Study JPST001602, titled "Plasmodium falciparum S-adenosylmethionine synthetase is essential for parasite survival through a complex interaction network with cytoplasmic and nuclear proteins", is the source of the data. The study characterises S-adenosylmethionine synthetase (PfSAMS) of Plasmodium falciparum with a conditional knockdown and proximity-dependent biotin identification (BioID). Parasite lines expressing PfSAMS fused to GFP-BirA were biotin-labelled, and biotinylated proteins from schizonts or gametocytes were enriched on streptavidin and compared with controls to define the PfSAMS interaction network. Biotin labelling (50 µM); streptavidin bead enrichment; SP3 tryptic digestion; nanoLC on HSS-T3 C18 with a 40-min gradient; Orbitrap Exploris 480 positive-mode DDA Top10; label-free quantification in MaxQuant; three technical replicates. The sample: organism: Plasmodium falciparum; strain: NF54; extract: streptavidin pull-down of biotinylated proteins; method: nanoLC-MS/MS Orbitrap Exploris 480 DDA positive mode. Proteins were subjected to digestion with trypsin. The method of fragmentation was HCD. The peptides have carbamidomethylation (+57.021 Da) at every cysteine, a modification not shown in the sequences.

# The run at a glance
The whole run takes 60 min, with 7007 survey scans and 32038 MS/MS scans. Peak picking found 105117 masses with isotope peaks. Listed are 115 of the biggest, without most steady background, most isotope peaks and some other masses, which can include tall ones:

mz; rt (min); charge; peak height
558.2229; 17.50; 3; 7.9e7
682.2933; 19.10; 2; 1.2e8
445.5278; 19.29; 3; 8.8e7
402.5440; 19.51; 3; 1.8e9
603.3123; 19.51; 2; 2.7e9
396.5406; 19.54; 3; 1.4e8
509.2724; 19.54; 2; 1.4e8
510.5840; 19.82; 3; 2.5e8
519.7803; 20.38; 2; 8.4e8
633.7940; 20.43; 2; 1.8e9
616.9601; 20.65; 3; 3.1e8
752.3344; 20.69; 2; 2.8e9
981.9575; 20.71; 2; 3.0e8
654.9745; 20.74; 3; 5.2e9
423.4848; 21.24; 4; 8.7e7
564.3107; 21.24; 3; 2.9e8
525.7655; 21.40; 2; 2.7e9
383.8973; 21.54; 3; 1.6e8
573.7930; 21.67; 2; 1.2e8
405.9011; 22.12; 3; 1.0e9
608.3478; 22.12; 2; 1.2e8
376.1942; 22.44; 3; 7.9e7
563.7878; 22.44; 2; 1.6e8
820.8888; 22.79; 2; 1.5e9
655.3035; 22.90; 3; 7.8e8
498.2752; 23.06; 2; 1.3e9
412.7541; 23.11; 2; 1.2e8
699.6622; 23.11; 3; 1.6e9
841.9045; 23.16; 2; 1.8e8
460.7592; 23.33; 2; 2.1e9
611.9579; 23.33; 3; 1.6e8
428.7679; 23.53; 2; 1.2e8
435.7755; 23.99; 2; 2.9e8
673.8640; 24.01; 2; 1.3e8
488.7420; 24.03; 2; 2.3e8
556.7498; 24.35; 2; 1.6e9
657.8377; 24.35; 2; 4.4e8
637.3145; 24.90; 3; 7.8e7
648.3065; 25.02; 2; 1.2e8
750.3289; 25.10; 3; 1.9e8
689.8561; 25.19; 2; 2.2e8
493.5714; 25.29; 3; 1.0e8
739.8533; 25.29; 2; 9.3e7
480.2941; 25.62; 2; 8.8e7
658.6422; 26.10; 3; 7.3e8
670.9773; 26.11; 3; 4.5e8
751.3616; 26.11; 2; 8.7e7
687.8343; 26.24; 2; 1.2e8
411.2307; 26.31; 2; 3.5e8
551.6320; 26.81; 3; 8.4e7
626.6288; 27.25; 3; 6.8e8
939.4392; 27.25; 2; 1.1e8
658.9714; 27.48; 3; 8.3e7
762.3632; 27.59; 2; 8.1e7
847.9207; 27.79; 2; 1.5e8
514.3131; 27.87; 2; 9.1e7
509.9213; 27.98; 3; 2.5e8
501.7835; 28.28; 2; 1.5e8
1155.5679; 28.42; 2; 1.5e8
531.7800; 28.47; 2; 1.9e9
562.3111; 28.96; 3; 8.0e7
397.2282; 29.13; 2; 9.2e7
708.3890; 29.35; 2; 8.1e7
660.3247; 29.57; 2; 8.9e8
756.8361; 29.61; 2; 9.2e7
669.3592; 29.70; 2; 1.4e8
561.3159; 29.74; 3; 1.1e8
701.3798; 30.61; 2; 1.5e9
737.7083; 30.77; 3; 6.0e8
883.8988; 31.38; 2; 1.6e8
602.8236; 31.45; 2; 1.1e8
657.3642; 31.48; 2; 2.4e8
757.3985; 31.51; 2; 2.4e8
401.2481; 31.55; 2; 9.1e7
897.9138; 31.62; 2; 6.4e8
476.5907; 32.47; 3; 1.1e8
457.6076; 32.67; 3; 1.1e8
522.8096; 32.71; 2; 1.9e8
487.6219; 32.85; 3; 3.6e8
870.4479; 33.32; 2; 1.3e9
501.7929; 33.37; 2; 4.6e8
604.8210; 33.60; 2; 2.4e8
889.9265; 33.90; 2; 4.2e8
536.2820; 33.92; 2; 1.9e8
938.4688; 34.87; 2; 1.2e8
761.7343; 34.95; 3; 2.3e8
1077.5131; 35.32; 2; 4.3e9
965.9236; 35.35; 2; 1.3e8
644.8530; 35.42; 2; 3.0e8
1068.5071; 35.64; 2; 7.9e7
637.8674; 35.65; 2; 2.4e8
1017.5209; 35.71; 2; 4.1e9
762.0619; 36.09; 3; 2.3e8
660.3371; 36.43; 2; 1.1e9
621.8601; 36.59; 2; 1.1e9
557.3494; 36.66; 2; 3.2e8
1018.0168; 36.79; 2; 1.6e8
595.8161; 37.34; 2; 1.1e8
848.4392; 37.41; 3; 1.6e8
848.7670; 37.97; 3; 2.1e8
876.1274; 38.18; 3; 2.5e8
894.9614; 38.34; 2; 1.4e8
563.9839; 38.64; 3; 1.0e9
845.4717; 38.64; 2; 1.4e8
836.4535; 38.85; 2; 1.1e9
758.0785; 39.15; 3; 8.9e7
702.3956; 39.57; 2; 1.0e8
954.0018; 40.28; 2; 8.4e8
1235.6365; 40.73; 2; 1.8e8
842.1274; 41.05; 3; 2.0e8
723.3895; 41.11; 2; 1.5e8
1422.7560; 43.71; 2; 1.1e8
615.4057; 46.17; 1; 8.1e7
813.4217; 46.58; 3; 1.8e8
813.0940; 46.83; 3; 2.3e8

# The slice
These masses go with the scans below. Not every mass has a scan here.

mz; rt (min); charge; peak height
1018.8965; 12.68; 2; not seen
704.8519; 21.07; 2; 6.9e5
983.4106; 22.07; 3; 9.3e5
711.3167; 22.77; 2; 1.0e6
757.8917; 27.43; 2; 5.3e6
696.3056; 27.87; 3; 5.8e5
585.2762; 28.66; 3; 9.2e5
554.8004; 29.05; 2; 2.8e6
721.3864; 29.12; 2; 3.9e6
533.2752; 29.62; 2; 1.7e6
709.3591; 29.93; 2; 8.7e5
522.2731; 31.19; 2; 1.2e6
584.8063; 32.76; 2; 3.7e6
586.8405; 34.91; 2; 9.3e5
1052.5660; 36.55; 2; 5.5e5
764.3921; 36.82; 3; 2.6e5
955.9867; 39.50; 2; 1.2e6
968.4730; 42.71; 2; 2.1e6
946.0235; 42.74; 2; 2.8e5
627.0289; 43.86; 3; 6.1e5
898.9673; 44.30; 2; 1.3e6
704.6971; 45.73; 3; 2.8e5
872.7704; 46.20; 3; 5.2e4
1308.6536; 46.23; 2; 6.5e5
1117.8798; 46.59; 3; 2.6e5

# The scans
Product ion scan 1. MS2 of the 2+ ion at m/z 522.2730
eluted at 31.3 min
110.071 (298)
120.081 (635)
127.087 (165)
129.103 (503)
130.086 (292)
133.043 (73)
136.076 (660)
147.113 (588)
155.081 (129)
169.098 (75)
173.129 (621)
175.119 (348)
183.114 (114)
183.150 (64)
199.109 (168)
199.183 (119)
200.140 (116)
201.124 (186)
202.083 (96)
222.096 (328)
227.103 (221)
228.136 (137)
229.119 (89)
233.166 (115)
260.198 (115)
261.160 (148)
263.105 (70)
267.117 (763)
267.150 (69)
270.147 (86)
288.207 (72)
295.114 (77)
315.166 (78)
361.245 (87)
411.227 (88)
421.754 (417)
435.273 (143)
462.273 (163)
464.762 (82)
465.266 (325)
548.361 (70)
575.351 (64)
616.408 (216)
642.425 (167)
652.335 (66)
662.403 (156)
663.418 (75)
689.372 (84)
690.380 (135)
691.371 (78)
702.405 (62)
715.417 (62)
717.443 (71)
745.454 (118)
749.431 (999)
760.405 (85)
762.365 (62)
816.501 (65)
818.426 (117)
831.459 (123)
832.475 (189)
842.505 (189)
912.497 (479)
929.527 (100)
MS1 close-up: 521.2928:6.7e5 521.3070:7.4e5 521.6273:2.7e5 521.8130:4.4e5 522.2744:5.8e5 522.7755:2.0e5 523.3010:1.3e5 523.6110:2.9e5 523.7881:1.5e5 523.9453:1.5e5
Likeliest peptide: MYSNIFLR
Confidence in the match: firm
Annotated peaks:
120.081	Imm-F
136.076	Imm-Y
175.119	y1
267.117	a2
288.207	y2
295.114	b2
315.166	int. SNI
435.273	y3
548.361	y4
662.403	y5
749.431	y6
912.497	y7
Probably mixed in: SIPEIAALTK [z=2] - y1 147.113, b2 201.124, y3 361.245, y6 616.408, y7 745.454, y8 842.505

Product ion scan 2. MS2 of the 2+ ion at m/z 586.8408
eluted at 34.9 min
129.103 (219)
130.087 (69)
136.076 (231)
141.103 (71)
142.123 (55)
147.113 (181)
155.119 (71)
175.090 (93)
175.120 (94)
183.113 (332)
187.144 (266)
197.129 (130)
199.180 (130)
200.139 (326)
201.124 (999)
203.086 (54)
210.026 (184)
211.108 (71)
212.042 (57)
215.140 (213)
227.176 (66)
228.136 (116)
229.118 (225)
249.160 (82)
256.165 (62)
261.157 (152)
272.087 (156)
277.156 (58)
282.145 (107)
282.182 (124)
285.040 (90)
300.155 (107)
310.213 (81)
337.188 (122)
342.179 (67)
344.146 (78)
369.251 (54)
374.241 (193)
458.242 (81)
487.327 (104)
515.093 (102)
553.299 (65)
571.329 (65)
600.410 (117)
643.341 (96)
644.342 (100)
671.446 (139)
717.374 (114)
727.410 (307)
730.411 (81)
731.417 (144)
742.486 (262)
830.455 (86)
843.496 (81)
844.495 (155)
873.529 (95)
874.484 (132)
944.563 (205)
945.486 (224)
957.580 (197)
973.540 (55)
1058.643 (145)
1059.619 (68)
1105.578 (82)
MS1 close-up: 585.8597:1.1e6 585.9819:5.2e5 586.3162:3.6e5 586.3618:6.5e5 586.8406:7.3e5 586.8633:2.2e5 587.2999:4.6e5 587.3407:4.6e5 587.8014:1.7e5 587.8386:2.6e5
Likeliest peptide: EVAMAALILNK
Confidence in the match: firm
Annotated peaks:
129.103	y1-H2O
130.087	y1-NH3
147.113	y1
201.124	a2
211.108	b2-H2O
229.118	b2
256.165	int. AAL
261.157	y2
282.145	b3-H2O
300.155	b3
369.251	int. AALI
374.241	y3
487.327	y4
600.410	y5
671.446	y6
742.486	y7
873.529	y8
944.563	y9

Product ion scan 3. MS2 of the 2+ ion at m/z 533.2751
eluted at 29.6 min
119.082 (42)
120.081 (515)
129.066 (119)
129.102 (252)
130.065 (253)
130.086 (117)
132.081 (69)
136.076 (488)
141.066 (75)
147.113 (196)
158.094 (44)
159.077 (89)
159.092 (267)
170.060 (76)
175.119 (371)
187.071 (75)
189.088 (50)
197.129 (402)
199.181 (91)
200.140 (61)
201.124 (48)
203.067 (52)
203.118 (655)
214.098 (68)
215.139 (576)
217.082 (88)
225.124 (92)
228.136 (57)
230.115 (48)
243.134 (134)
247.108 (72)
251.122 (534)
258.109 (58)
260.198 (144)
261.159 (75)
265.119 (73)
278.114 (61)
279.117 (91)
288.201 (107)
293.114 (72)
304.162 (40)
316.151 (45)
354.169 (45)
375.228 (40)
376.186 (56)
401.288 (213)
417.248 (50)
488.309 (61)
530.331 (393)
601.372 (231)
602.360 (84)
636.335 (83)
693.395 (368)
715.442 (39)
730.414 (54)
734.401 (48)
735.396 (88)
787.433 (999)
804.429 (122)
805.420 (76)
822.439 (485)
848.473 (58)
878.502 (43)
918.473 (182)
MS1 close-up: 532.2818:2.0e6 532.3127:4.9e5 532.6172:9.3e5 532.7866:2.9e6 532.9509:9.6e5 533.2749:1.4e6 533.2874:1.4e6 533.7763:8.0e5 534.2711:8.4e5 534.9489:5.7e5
Likeliest peptide: FMGEALIER
Confidence in the match: firm
Annotated peaks:
120.081	Imm-F
158.094	y1-NH3
175.119	y1
251.122	a2
258.109	int. GEA
279.117	b2
304.162	y2
417.248	y3
530.331	y4
601.372	y5
730.414	y6
787.433	y7
918.473	y8

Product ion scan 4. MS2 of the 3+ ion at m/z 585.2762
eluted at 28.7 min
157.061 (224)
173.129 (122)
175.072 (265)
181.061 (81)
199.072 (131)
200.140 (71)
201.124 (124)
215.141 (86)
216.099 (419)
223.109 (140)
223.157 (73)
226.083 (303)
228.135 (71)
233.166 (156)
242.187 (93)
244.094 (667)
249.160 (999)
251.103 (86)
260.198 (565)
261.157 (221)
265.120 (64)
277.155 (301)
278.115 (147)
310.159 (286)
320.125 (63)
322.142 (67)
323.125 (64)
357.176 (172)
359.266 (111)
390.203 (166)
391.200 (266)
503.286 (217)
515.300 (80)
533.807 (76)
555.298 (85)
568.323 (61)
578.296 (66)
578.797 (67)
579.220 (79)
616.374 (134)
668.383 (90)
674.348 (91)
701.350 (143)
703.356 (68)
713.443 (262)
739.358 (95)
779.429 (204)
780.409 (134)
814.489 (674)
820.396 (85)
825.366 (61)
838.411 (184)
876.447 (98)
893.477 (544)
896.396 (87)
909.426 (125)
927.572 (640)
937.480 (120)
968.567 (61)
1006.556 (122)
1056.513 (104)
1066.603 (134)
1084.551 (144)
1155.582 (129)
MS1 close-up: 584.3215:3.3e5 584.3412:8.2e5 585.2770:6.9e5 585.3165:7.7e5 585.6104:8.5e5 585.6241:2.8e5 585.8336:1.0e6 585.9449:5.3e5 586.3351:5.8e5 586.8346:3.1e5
Likeliest peptide: SSSSSYAFVHYYDLK
Confidence in the match: firm
Annotated peaks:
157.061	b2-H2O
175.072	b2
242.187	y2-H2O
244.094	b3-H2O
260.198	y2
322.142	int. SYA
578.296	y9++
578.797	y9++ 13C
579.220	int. HYYD
701.350	y5
820.396	y6-H2O
838.411	y6
937.480	y7
1084.551	y8
1155.582	y9
Probably mixed in: YLNYILNEK [z=2] - b2 277.155, b3 391.200, y4 503.286, y6 779.429, y7 893.477, y8 1006.556

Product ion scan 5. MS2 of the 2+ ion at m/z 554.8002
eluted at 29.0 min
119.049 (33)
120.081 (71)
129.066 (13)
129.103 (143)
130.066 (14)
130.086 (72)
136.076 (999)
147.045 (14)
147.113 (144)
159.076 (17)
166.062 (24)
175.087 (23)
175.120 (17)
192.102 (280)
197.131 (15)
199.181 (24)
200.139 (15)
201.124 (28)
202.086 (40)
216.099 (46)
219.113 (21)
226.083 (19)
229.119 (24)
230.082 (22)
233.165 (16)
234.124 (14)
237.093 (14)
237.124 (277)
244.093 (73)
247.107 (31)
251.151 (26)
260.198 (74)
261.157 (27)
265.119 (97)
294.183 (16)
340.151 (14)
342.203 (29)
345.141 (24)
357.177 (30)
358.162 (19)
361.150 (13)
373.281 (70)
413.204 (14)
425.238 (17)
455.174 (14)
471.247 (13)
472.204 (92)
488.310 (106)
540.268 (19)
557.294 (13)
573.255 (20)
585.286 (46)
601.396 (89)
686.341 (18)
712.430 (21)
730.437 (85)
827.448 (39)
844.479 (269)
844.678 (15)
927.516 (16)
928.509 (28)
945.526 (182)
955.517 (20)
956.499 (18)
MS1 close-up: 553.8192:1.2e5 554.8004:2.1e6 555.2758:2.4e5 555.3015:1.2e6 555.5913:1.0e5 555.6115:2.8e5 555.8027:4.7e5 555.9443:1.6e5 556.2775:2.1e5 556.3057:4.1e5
Likeliest peptide: YTNEIDLLK
Confidence in the match: firm
Annotated peaks:
129.103	y1-H2O
130.086	y1-NH3
136.076	Imm-Y
147.113	y1
201.124	int. ID-CO
216.099	int. TN
226.083	int. NE-H2O
229.119	int. ID
237.124	a2
244.093	int. NE
247.107	b2-H2O
260.198	y2
265.119	b2
340.151	int. EID-H2O
342.203	int. IDL
345.141	int. TNE
357.177	int. NEI
358.162	int. EID
361.150	b3-H2O
373.281	y3
471.247	int. EIDL
472.204	int. NEID
488.310	y4
601.396	y5
712.430	y6-H2O
730.437	y6
827.448	y7-NH3
844.479	y7
927.516	y8-H2O
928.509	y8-NH3
945.526	y8

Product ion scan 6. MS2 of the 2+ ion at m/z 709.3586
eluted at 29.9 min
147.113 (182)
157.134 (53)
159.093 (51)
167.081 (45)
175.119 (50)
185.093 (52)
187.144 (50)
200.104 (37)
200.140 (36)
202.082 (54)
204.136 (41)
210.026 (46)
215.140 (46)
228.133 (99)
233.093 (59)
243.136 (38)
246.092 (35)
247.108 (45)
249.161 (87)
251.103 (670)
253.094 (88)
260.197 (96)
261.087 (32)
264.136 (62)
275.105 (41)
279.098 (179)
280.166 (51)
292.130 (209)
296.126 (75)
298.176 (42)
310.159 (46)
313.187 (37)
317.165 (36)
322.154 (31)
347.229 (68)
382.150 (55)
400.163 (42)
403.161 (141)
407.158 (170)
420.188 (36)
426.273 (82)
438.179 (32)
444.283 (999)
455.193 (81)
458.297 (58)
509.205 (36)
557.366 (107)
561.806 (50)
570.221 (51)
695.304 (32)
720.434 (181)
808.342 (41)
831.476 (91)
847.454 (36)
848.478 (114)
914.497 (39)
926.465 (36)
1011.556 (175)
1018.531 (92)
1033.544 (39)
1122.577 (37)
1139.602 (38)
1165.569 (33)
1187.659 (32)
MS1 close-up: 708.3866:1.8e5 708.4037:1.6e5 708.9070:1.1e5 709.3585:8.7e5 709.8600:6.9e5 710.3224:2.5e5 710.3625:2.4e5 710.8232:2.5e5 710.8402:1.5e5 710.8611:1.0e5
Likeliest peptide: DYQYQYIPSIK
Confidence in the match: firm
Annotated peaks:
147.113	y1
167.081	int. PS-H2O
185.093	int. PS
251.103	a2
260.197	y2
261.087	b2-H2O
264.136	int. YQ-CO
279.098	b2
280.166	int. IPS-H2O
292.130	int. YQ
298.176	int. IPS
347.229	y3
407.158	b3
420.188	int. QYQ
426.273	y4-H2O
444.283	y4
455.193	int. YQY
557.366	y5
570.221	b4
720.434	y6
848.478	y7
1011.556	y8
1122.577	y9-NH3
1139.602	y9

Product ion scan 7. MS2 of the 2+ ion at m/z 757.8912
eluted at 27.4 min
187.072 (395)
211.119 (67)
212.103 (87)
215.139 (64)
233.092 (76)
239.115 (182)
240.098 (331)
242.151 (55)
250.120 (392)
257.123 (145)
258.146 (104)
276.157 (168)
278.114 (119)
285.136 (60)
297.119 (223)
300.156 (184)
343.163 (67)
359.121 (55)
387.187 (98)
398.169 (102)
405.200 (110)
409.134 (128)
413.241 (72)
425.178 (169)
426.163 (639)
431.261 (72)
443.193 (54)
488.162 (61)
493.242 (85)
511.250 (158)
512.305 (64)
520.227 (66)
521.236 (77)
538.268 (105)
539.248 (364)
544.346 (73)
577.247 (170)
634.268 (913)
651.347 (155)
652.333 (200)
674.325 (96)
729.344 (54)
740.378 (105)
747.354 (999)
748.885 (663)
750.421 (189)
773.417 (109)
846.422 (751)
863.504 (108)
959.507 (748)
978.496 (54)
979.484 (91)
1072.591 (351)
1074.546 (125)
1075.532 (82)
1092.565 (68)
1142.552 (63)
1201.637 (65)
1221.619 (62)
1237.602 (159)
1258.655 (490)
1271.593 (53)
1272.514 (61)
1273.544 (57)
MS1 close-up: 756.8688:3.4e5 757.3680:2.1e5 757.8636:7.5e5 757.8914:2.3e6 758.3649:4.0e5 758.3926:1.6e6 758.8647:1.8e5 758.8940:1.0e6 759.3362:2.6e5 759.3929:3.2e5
Likeliest peptide: QQGEILVIGGDEEK
Confidence in the match: firm
Annotated peaks:
187.072	int. GE
239.115	b2-H2O
240.098	b2-NH3
257.123	b2
258.146	y2-H2O
276.157	y2
297.119	b3-NH3
300.156	int. GEI
343.163	int. IGGD
359.121	int. GGDE
387.187	y3-H2O
405.200	y3
413.241	int. GEIL
425.178	b4-H2O
426.163	b4-NH3
443.193	b4
520.227	y4
538.268	b5-H2O
539.248	b5-NH3
577.247	y5
634.268	y6
651.347	b6-H2O
652.333	b6-NH3
729.344	y7-H2O
747.354	y7
748.885	precursor-H2O++
750.421	b7-H2O
846.422	y8
863.504	b8-H2O
959.507	y9
1072.591	y10
1092.565	b11-H2O
1201.637	y11
1221.619	b12-H2O
1258.655	y12
Probably mixed in: NYYDSVNDLGNIK [z=2] - b2 278.114, y4 431.261, y5 544.346, y7 773.417, y10 1074.546, y11 1237.602

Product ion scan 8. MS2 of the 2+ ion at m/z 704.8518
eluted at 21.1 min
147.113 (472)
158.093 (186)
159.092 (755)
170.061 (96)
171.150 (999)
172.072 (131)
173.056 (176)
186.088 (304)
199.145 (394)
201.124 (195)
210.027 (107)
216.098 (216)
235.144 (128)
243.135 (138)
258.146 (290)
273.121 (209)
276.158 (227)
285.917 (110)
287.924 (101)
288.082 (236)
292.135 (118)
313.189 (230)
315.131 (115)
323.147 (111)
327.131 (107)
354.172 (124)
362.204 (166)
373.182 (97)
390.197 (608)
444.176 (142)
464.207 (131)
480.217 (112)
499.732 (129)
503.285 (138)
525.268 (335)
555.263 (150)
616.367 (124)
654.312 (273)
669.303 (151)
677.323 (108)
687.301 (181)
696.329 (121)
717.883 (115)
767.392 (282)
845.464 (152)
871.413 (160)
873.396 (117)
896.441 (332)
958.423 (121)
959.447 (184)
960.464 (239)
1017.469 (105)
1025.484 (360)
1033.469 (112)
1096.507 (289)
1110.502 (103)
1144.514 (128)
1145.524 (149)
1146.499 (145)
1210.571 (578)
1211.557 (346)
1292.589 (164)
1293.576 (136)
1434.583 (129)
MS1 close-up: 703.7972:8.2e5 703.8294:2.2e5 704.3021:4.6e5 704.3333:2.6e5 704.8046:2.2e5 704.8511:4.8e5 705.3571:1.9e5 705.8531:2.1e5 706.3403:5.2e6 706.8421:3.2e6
Likeliest peptide: VVNAEEIEYSQK
Confidence in the match: firm
Annotated peaks:
147.113	y1
171.150	a2
199.145	b2
258.146	y2-NH3
313.189	b3
315.131	int. NAE
362.204	y3
444.176	int. NAEE
525.268	y4
654.312	y5
767.392	y6
896.441	y7
1025.484	y8
1096.507	y9
1210.571	y10
1292.589	y11-NH3

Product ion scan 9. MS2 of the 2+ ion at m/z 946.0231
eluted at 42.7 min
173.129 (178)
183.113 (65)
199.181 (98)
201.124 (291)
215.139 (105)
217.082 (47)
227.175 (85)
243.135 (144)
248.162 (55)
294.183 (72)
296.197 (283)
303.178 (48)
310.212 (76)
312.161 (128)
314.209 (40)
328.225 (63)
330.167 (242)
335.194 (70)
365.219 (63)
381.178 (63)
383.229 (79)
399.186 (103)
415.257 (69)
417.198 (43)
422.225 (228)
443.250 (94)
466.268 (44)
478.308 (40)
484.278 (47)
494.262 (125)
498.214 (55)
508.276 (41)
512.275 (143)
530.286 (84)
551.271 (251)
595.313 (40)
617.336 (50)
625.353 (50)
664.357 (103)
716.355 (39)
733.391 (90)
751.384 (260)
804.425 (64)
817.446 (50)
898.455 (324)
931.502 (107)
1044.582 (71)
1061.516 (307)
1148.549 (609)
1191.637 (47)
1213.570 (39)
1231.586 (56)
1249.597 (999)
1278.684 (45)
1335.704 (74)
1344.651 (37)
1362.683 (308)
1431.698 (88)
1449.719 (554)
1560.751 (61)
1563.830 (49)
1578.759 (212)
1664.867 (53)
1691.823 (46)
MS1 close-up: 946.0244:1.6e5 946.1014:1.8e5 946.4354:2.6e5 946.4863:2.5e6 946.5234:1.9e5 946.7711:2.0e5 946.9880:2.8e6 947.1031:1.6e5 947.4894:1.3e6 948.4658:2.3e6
Likeliest peptide: LITLN[Deamidated]GSFINSLSNIAGR
Confidence in the match: good
Annotated peaks:
199.181	a2
227.175	b2
303.178	y3
310.212	b3-H2O
328.225	b3
617.336	y6
817.446	y8
931.502	y9
1044.582	y10
1191.637	y11
1278.684	y12
1335.704	y13
1563.830	y15
1664.867	y16

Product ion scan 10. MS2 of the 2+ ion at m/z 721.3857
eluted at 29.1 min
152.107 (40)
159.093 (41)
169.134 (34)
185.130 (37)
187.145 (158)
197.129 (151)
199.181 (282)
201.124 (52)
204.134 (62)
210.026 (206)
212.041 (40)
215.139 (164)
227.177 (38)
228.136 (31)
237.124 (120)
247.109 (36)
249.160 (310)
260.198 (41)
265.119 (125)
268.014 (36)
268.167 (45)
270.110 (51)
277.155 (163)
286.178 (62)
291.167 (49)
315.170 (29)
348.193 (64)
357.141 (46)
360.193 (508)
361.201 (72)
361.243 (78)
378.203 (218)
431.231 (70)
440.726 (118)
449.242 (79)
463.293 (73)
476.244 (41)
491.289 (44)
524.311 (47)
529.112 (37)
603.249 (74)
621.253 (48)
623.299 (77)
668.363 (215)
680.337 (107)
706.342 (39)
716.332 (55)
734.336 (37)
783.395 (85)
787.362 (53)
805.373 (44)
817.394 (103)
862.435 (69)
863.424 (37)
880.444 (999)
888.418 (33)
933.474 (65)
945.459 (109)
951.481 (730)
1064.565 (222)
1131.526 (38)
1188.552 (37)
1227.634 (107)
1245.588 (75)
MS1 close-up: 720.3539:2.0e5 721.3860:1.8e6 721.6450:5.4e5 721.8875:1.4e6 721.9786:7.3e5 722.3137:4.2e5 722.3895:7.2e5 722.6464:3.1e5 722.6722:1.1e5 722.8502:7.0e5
Likeliest peptide: LTYIAPDGSYTLK
Confidence in the match: firm
Annotated peaks:
185.130	int. IA
187.145	a2
197.129	b2-H2O
215.139	b2
237.124	int. TY-CO
247.109	int. TY-H2O
249.160	int. YI-CO
260.198	y2
265.119	int. TY
270.110	int. PDG
277.155	int. YI
348.193	int. YIA
357.141	int. PDGS
360.193	b3-H2O
361.243	y3
378.203	b3
440.726	y8++
449.242	int. TYIA
463.293	a4
476.244	y9++
491.289	b4
524.311	y4
621.253	int. PDGSYT
668.363	y6
783.395	y7
862.435	y8-H2O
863.424	y8-NH3
880.444	y8
933.474	y9-H2O
951.481	y9
1064.565	y10
1227.634	y11

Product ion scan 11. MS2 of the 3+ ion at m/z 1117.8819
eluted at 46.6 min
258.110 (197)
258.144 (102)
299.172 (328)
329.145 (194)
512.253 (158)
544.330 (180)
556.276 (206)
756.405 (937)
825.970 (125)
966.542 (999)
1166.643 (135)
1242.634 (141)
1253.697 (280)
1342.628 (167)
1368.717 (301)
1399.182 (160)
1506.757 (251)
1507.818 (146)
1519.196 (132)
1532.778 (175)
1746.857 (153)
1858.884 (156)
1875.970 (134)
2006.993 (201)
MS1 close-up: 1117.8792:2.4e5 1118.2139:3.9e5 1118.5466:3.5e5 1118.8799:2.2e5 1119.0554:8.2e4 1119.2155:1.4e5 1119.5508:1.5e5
Likeliest peptide: NLAQELSNSFLEMQNTYDSSLPIPDHFIK
Confidence in the match: good
Annotated peaks:
258.110	int. QE
299.172	b3
329.145	int. AQE
544.330	y4
556.276	b5
756.405	y6
966.542	y8
1166.643	y10
1253.697	y11
1368.717	y12
1746.857	y15

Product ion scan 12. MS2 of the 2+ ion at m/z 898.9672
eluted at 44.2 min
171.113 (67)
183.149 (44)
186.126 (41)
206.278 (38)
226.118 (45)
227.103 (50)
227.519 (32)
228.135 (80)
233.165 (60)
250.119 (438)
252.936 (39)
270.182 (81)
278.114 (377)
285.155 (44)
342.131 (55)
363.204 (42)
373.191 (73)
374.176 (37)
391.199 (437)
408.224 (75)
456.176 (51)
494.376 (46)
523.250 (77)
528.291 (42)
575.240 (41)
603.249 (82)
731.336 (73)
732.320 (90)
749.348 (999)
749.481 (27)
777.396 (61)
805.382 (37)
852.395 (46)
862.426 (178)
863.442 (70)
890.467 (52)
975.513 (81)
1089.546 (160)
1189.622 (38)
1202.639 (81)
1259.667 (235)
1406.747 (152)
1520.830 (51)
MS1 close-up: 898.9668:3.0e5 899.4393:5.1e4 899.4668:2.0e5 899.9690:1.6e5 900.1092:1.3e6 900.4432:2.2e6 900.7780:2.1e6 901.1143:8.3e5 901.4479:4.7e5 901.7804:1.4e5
Likeliest peptide: NYLFGLNLLPEDNFK
Confidence in the match: firm
Annotated peaks:
171.113	int. GL
227.103	int. PE
228.135	int. LN
250.119	a2
278.114	b2
285.155	int. GLN
342.131	int. PED
363.204	a3
373.191	b3-H2O
374.176	b3-NH3
391.199	b3
408.224	y3
456.176	int. PEDN
523.250	y4
731.336	y6-H2O
732.320	y6-NH3
749.348	y6
805.382	b7-NH3
862.426	y7
890.467	precursor-NH3++
975.513	y8
1089.546	y9
1202.639	y10
1259.667	y11
1406.747	y12

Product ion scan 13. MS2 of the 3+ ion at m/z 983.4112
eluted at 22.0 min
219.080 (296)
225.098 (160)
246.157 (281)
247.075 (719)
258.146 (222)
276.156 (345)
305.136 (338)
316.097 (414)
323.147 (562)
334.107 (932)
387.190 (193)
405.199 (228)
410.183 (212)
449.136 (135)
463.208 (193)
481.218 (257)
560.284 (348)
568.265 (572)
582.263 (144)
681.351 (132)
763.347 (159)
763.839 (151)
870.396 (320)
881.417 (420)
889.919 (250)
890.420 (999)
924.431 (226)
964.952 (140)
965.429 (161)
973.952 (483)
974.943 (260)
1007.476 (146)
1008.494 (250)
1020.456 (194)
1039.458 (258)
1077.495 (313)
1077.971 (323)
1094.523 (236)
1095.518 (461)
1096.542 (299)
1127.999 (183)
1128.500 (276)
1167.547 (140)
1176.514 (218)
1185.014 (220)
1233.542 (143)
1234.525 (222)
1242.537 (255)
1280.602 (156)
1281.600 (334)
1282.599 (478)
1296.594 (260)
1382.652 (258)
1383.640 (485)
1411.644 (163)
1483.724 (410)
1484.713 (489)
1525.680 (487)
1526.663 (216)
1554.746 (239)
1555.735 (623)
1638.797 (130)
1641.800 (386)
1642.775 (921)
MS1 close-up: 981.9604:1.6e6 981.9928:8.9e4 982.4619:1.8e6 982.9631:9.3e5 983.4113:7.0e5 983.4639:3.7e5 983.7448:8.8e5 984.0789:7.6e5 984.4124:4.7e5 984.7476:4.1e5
Likeliest peptide: MDSMDNTNANDTINDEKDNEIYEEK
Confidence in the match: firm
Annotated peaks:
219.080	a2
247.075	b2
258.146	y2-H2O
276.156	y2
316.097	b3-H2O
334.107	b3
387.190	y3-H2O
405.199	y3
449.136	int. DSMD
568.265	y4
681.351	y5
763.347	y12++
870.396	y14++
924.431	y7
1020.456	y17++
1039.458	y8
1077.495	y18++
1127.999	y19++
1128.500	y19++ 13C
1167.547	y9
1176.514	y20-NH3++
1185.014	y20++
1233.542	y21-H2O++
1242.537	y21++
1296.594	y10
1411.644	y11
1525.680	y12
Probably mixed in: NAHSATTWSGQYVGGAEAR [z=2] - y2 246.157, b3 323.147, b5 481.218, b6 582.263, y11 1094.523, y12 1280.602

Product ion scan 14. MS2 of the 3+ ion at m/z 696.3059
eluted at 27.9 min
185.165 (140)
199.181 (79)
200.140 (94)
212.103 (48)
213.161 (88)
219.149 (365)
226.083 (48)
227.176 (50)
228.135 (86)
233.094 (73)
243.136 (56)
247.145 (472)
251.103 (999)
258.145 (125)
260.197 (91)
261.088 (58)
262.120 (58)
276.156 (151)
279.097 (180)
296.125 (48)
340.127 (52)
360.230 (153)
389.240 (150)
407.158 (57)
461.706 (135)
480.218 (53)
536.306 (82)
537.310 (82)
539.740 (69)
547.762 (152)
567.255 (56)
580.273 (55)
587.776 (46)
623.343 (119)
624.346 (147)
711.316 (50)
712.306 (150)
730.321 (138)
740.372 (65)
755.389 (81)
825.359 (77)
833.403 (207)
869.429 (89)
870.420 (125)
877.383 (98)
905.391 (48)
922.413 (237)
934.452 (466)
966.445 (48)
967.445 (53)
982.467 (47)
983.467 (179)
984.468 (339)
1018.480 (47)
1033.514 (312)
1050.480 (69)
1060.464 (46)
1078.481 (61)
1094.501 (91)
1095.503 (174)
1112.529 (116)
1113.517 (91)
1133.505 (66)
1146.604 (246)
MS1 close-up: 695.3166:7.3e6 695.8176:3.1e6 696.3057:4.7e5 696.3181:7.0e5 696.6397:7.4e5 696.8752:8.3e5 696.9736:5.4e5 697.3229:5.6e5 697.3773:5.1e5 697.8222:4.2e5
Likeliest peptide: NHLDSYFNSSPNMDNFGK
Confidence in the match: good
Annotated peaks:
461.706	y8++
480.218	b4
539.740	b9++
567.255	b5
580.273	y5
711.316	y6
712.306	b6-H2O
730.321	b6
825.359	y7
877.383	b7
905.391	y8-NH3
922.413	y8
1060.464	b9-H2O
1078.481	y10-H2O
Probably mixed in: FVIVTGNEDGTIK [z=2] - b2 247.145, y2 260.197, b3 360.230, y8 833.403, y9 934.452, y10 1033.514, y11 1146.604

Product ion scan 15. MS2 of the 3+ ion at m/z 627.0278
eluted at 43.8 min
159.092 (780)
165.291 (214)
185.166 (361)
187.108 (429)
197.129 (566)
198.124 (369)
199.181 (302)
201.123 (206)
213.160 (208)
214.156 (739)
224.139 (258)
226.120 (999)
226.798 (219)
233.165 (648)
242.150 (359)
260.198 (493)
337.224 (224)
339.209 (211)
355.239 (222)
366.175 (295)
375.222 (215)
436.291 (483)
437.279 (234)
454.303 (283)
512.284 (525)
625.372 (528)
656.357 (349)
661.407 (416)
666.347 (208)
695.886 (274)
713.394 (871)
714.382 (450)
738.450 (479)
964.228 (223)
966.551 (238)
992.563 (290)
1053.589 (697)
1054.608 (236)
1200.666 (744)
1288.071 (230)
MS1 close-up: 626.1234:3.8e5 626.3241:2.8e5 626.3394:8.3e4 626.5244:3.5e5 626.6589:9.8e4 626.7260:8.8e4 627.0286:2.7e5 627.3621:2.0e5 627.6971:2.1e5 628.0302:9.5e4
Likeliest peptide: QLIVPQFSDIILHDLK
Confidence in the match: firm
Annotated peaks:
185.166	int. IV-CO
197.129	int. VP
198.124	int. PQ-CO
213.160	int. IV
214.156	a2
224.139	b2-H2O
226.120	int. PQ
242.150	b2
260.198	y2
337.224	b3-H2O
355.239	b3
366.175	int. LHD
375.222	y3
436.291	b4-H2O
437.279	b4-NH3
454.303	b4
512.284	y4
625.372	y5
656.357	y11-NH3++
661.407	b6-H2O
713.394	y12++
738.450	y6
966.551	y8
1053.589	y9
1200.666	y10

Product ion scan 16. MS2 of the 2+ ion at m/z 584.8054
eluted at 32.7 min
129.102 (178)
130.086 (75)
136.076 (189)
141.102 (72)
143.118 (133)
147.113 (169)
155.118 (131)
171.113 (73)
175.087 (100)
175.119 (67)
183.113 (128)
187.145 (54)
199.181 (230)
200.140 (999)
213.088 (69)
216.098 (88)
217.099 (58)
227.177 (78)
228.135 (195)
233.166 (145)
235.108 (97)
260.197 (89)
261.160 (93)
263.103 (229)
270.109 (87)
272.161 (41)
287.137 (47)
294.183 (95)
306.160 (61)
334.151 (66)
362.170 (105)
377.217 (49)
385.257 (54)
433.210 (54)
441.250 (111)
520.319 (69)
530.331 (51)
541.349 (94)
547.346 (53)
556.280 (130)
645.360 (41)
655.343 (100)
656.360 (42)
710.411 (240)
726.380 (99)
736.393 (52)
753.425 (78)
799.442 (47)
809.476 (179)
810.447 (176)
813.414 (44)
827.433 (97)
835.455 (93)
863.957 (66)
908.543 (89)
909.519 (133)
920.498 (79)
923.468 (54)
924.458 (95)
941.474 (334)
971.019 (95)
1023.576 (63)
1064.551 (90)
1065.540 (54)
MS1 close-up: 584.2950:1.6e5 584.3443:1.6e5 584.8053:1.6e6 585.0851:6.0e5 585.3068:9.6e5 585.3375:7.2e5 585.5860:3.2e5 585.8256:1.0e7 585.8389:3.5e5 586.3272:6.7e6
Likeliest peptide: NINTAVDFFK
Confidence in the match: firm
Annotated peaks:
129.102	y1-H2O
130.086	y1-NH3
147.113	y1
200.140	a2
228.135	b2
272.161	int. TAV
287.137	int. NTA
294.183	y2
362.170	int. VDF
433.210	int. AVDF
441.250	y3
556.280	y4
655.343	y5
726.380	y6
827.433	y7
923.468	y8-H2O
924.458	y8-NH3
941.474	y8

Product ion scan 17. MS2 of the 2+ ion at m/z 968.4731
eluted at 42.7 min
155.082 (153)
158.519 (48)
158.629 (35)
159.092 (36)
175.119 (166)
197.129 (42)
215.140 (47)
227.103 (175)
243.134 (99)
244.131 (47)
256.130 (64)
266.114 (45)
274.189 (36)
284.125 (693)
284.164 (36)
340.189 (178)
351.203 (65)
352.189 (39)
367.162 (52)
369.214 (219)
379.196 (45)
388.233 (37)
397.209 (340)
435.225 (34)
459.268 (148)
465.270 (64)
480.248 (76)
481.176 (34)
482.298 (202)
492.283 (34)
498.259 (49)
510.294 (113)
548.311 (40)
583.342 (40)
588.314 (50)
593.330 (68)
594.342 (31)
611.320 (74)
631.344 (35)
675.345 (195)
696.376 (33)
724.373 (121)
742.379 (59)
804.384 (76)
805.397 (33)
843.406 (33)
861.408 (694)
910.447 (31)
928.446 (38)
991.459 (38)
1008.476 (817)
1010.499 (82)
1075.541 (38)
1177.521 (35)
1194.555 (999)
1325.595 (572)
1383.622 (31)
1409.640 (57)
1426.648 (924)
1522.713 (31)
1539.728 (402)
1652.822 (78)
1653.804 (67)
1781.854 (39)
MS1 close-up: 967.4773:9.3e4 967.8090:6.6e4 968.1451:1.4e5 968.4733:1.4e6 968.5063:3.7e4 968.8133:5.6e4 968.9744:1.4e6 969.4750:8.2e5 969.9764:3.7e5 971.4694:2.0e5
Likeliest peptide: GPELLTMWFGESEANVR
Confidence in the match: firm
Annotated peaks:
155.082	b2
159.092	Imm-W
175.119	y1
197.129	int. LT-H2O
215.140	int. LT
227.103	int. PE
243.134	int. EL
256.130	a3
266.114	b3-H2O
274.189	y2
284.125	b3
340.189	int. PEL
369.214	a4
379.196	b4-H2O
388.233	y3
397.209	b4
459.268	y4
482.298	a5
492.283	b5-H2O
510.294	b5
588.314	y5
593.330	b6-H2O
675.345	y6
724.373	b7-H2O
742.379	b7
804.384	y7
843.406	y8-H2O
861.408	y8
910.447	b8-H2O
991.459	y9-NH3
1008.476	y9
1075.541	b9
1177.521	y10-NH3
1194.555	y10
1325.595	y11
1426.648	y12
1522.713	y13-NH3
1539.728	y13
1652.822	y14
1781.854	y15

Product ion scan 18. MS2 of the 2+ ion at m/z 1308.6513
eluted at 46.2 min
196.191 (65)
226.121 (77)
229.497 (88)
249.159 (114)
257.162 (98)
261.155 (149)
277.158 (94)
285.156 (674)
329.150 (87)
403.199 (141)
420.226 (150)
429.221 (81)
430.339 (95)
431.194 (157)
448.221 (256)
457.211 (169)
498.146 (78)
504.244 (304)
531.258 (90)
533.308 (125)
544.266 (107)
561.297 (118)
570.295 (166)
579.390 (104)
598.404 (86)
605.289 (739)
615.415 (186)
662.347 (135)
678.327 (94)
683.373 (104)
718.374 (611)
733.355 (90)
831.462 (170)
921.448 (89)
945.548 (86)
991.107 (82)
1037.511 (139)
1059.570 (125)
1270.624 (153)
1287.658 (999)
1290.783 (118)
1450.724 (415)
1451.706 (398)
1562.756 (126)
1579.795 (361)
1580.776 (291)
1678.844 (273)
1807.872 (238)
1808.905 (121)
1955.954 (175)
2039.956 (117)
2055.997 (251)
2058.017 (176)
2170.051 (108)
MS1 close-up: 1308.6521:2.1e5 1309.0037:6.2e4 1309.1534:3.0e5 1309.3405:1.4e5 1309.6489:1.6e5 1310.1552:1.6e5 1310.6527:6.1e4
Likeliest peptide: GNLYITFEVEYPMDLIITNENK
Confidence in the match: firm
Annotated peaks:
257.162	a3
261.155	y2
285.156	b3
420.226	a4
431.194	b4-NH3
448.221	b4
457.211	int. PMDL
504.244	y4
533.308	a5
544.266	b5-NH3
561.297	b5
570.295	int. PMDLI
605.289	y5
662.347	b6
718.374	y6
831.462	y7
921.448	b8-NH3
1037.511	b9
1059.570	y9
1270.624	y11-NH3
1287.658	y11
1450.724	y12
1562.756	y13-NH3
1579.795	y13
1678.844	y14
1807.872	y15
2055.997	y17

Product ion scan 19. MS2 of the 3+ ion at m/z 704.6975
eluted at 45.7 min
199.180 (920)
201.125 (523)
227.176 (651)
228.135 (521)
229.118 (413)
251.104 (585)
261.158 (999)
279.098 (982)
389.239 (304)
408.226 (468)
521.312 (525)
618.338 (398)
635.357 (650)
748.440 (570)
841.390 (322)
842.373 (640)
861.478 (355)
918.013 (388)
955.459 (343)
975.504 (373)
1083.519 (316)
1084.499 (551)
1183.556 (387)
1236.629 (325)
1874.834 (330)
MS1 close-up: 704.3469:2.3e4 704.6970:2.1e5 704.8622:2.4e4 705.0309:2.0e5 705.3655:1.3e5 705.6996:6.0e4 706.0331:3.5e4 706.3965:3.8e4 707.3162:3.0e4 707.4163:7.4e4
Likeliest peptide: YDINELEKDMLLNLFNK
Confidence in the match: good
Annotated peaks:
199.180	int. LL-CO
201.125	int. DI-CO
227.176	int. LL
228.135	int. IN
229.118	int. DI
251.104	a2
261.158	y2
279.098	b2
408.226	y3
521.312	y4
618.338	y10++
635.357	y5
748.440	y6

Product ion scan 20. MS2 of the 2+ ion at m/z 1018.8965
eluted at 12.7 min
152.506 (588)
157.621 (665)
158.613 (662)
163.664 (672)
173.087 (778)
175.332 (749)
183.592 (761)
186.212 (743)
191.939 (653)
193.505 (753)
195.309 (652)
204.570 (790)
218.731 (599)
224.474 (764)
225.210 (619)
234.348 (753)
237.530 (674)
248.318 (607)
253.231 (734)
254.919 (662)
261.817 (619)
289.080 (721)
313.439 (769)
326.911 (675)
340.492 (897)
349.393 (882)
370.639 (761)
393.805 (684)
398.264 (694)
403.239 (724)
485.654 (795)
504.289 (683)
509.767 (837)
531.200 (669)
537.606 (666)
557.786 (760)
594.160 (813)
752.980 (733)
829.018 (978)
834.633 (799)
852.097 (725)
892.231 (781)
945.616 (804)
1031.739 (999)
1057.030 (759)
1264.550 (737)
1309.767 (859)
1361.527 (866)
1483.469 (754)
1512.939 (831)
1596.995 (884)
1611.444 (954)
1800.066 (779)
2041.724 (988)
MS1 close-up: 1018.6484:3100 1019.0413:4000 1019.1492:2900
Likeliest peptide: none found

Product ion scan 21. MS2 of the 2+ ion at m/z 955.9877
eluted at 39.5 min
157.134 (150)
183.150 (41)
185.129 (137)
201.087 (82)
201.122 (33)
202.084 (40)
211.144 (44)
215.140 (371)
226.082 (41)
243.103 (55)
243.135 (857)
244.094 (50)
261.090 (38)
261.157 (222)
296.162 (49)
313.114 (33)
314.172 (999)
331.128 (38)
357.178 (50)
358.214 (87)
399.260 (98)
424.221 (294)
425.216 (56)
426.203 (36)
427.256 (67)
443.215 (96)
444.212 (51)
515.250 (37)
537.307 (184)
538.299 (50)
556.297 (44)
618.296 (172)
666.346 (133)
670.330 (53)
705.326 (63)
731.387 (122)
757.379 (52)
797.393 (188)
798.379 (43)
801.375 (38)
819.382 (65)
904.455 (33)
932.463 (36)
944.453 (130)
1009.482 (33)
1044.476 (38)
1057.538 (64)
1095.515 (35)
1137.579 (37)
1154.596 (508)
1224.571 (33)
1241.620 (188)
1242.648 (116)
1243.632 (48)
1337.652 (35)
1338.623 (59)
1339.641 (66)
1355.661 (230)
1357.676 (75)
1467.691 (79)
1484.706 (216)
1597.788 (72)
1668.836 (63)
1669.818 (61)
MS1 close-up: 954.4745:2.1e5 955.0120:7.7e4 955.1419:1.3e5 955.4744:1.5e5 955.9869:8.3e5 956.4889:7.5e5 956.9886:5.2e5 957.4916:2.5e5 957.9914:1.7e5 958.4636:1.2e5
Likeliest peptide: IEALENSPLFMEIYNK
Confidence in the match: firm
Annotated peaks:
157.134	int. AL-CO
183.150	int. PL-CO
185.129	int. AL
201.087	int. EA
202.084	int. NS
211.144	int. PL
215.140	a2
226.082	int. EN-H2O
243.135	b2
244.094	int. EN
261.090	int. ME
261.157	y2
296.162	b3-H2O
314.172	b3
357.178	int. LEN
358.214	int. PLF
399.260	a4
424.221	y3
427.256	b4
443.215	int. EALE
444.212	int. LENS
537.307	y4
556.297	b5
618.296	int. PLFME
666.346	y5
670.330	b6
757.379	b7
797.393	y6
944.453	y7
1057.538	y8
1137.579	y9-NH3
1154.596	y9
1241.620	y10
1337.652	y11-H2O
1338.623	y11-NH3
1355.661	y11
1467.691	y12-NH3
1484.706	y12
1597.788	y13
1668.836	y14

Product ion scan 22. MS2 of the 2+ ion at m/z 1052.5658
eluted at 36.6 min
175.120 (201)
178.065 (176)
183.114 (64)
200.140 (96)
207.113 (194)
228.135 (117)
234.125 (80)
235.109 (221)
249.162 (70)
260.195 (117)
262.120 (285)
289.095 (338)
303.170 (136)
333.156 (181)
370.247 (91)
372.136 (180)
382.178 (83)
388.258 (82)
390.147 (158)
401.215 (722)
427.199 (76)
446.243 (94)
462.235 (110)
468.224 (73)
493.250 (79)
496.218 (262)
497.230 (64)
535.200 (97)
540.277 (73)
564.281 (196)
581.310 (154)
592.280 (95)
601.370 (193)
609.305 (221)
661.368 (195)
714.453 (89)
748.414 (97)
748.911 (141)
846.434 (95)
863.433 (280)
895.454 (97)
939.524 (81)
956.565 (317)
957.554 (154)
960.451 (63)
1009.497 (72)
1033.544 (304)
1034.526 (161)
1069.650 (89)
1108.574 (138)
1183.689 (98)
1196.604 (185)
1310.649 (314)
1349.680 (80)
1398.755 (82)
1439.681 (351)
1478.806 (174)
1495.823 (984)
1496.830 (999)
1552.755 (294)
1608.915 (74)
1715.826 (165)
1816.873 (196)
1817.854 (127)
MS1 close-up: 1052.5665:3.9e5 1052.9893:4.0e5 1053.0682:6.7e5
Likeliest peptide: YAFNLPTNNINQLNVQIK
Confidence in the match: firm
Annotated peaks:
207.113	a2
235.109	b2
260.195	y2
333.156	int. AFN
370.247	y3-H2O
382.178	b3
388.258	y3
427.199	int. PTNN
446.243	int. AFNL
468.224	a4
496.218	b4
540.277	int. PTNNI
581.310	a5
592.280	b5-NH3
601.370	y5
609.305	b5
714.453	y6
748.414	y13++
748.911	y13++ 13C
939.524	y8-NH3
956.565	y8
1069.650	y9
1183.689	y10
1398.755	y12
1478.806	y13-NH3
1495.823	y13
1496.830	y13 13C
1608.915	y14
Probably mixed in: CQTYLENYGISDFIPER [z=2] - y1 175.120, b2 289.095, b3 390.147, y3 401.215, y5 661.368, y7 863.433, y10 1196.604, y11 1310.649, y12 1439.681, y14 1715.826, y15 1816.873

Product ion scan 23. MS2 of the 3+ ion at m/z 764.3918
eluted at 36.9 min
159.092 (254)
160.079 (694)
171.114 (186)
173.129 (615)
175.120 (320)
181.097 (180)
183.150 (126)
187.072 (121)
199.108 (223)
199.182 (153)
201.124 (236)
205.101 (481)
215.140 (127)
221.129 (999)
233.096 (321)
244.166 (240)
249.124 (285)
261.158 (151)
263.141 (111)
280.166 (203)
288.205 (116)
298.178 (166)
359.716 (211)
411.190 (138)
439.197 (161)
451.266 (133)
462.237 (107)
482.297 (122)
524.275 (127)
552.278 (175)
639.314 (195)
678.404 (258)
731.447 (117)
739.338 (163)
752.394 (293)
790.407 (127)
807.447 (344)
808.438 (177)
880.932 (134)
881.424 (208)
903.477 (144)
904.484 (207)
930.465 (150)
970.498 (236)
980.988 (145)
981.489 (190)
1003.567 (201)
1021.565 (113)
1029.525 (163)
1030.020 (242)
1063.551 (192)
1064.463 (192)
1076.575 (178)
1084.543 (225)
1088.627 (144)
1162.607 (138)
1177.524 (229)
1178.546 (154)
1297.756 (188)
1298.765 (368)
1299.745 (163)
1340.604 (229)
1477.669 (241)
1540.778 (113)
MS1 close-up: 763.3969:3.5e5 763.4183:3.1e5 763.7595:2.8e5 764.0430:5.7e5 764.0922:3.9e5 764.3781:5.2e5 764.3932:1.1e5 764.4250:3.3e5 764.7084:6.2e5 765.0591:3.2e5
Likeliest peptide: SIDSVHIPLNMNYENIYIR
Confidence in the match: firm
Annotated peaks:
173.129	a2
175.120	y1
201.124	b2
288.205	y2
439.197	int. DSVH
451.266	y3
639.314	b6
678.404	y5
752.394	b7
790.407	y6-NH3
807.447	y6
970.498	y7
1076.575	b10
1084.543	y8

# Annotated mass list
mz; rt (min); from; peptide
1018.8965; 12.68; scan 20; unknown
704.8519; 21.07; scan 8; VVNAEEIEYSQK
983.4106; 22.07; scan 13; MDSMDNTNANDTINDEKDNEIYEEK
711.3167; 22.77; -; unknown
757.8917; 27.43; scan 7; QQGEILVIGGDEEK
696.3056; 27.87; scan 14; NHLDSYFNSSPNMDNFGK
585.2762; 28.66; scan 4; SSSSSYAFVHYYDLK
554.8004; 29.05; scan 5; YTNEIDLLK
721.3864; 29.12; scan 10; LTYIAPDGSYTLK
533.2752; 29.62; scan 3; FMGEALIER
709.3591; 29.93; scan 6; DYQYQYIPSIK
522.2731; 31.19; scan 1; MYSNIFLR
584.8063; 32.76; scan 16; NINTAVDFFK
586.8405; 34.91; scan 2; EVAMAALILNK
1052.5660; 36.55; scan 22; YAFNLPTNNINQLNVQIK
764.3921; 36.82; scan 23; SIDSVHIPLNMNYENIYIR
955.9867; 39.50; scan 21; IEALENSPLFMEIYNK
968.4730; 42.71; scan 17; GPELLTMWFGESEANVR
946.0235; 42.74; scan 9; LITLN[Deamidated]GSFINSLSNIAGR
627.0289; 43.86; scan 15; QLIVPQFSDIILHDLK
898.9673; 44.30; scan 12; NYLFGLNLLPEDNFK
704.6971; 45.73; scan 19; YDINELEKDMLLNLFNK
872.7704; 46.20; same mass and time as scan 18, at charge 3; GNLYITFEVEYPMDLIITNENK
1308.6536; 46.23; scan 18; GNLYITFEVEYPMDLIITNENK
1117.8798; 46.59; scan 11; NLAQELSNSFLEMQNTYDSSLPIPDHFIK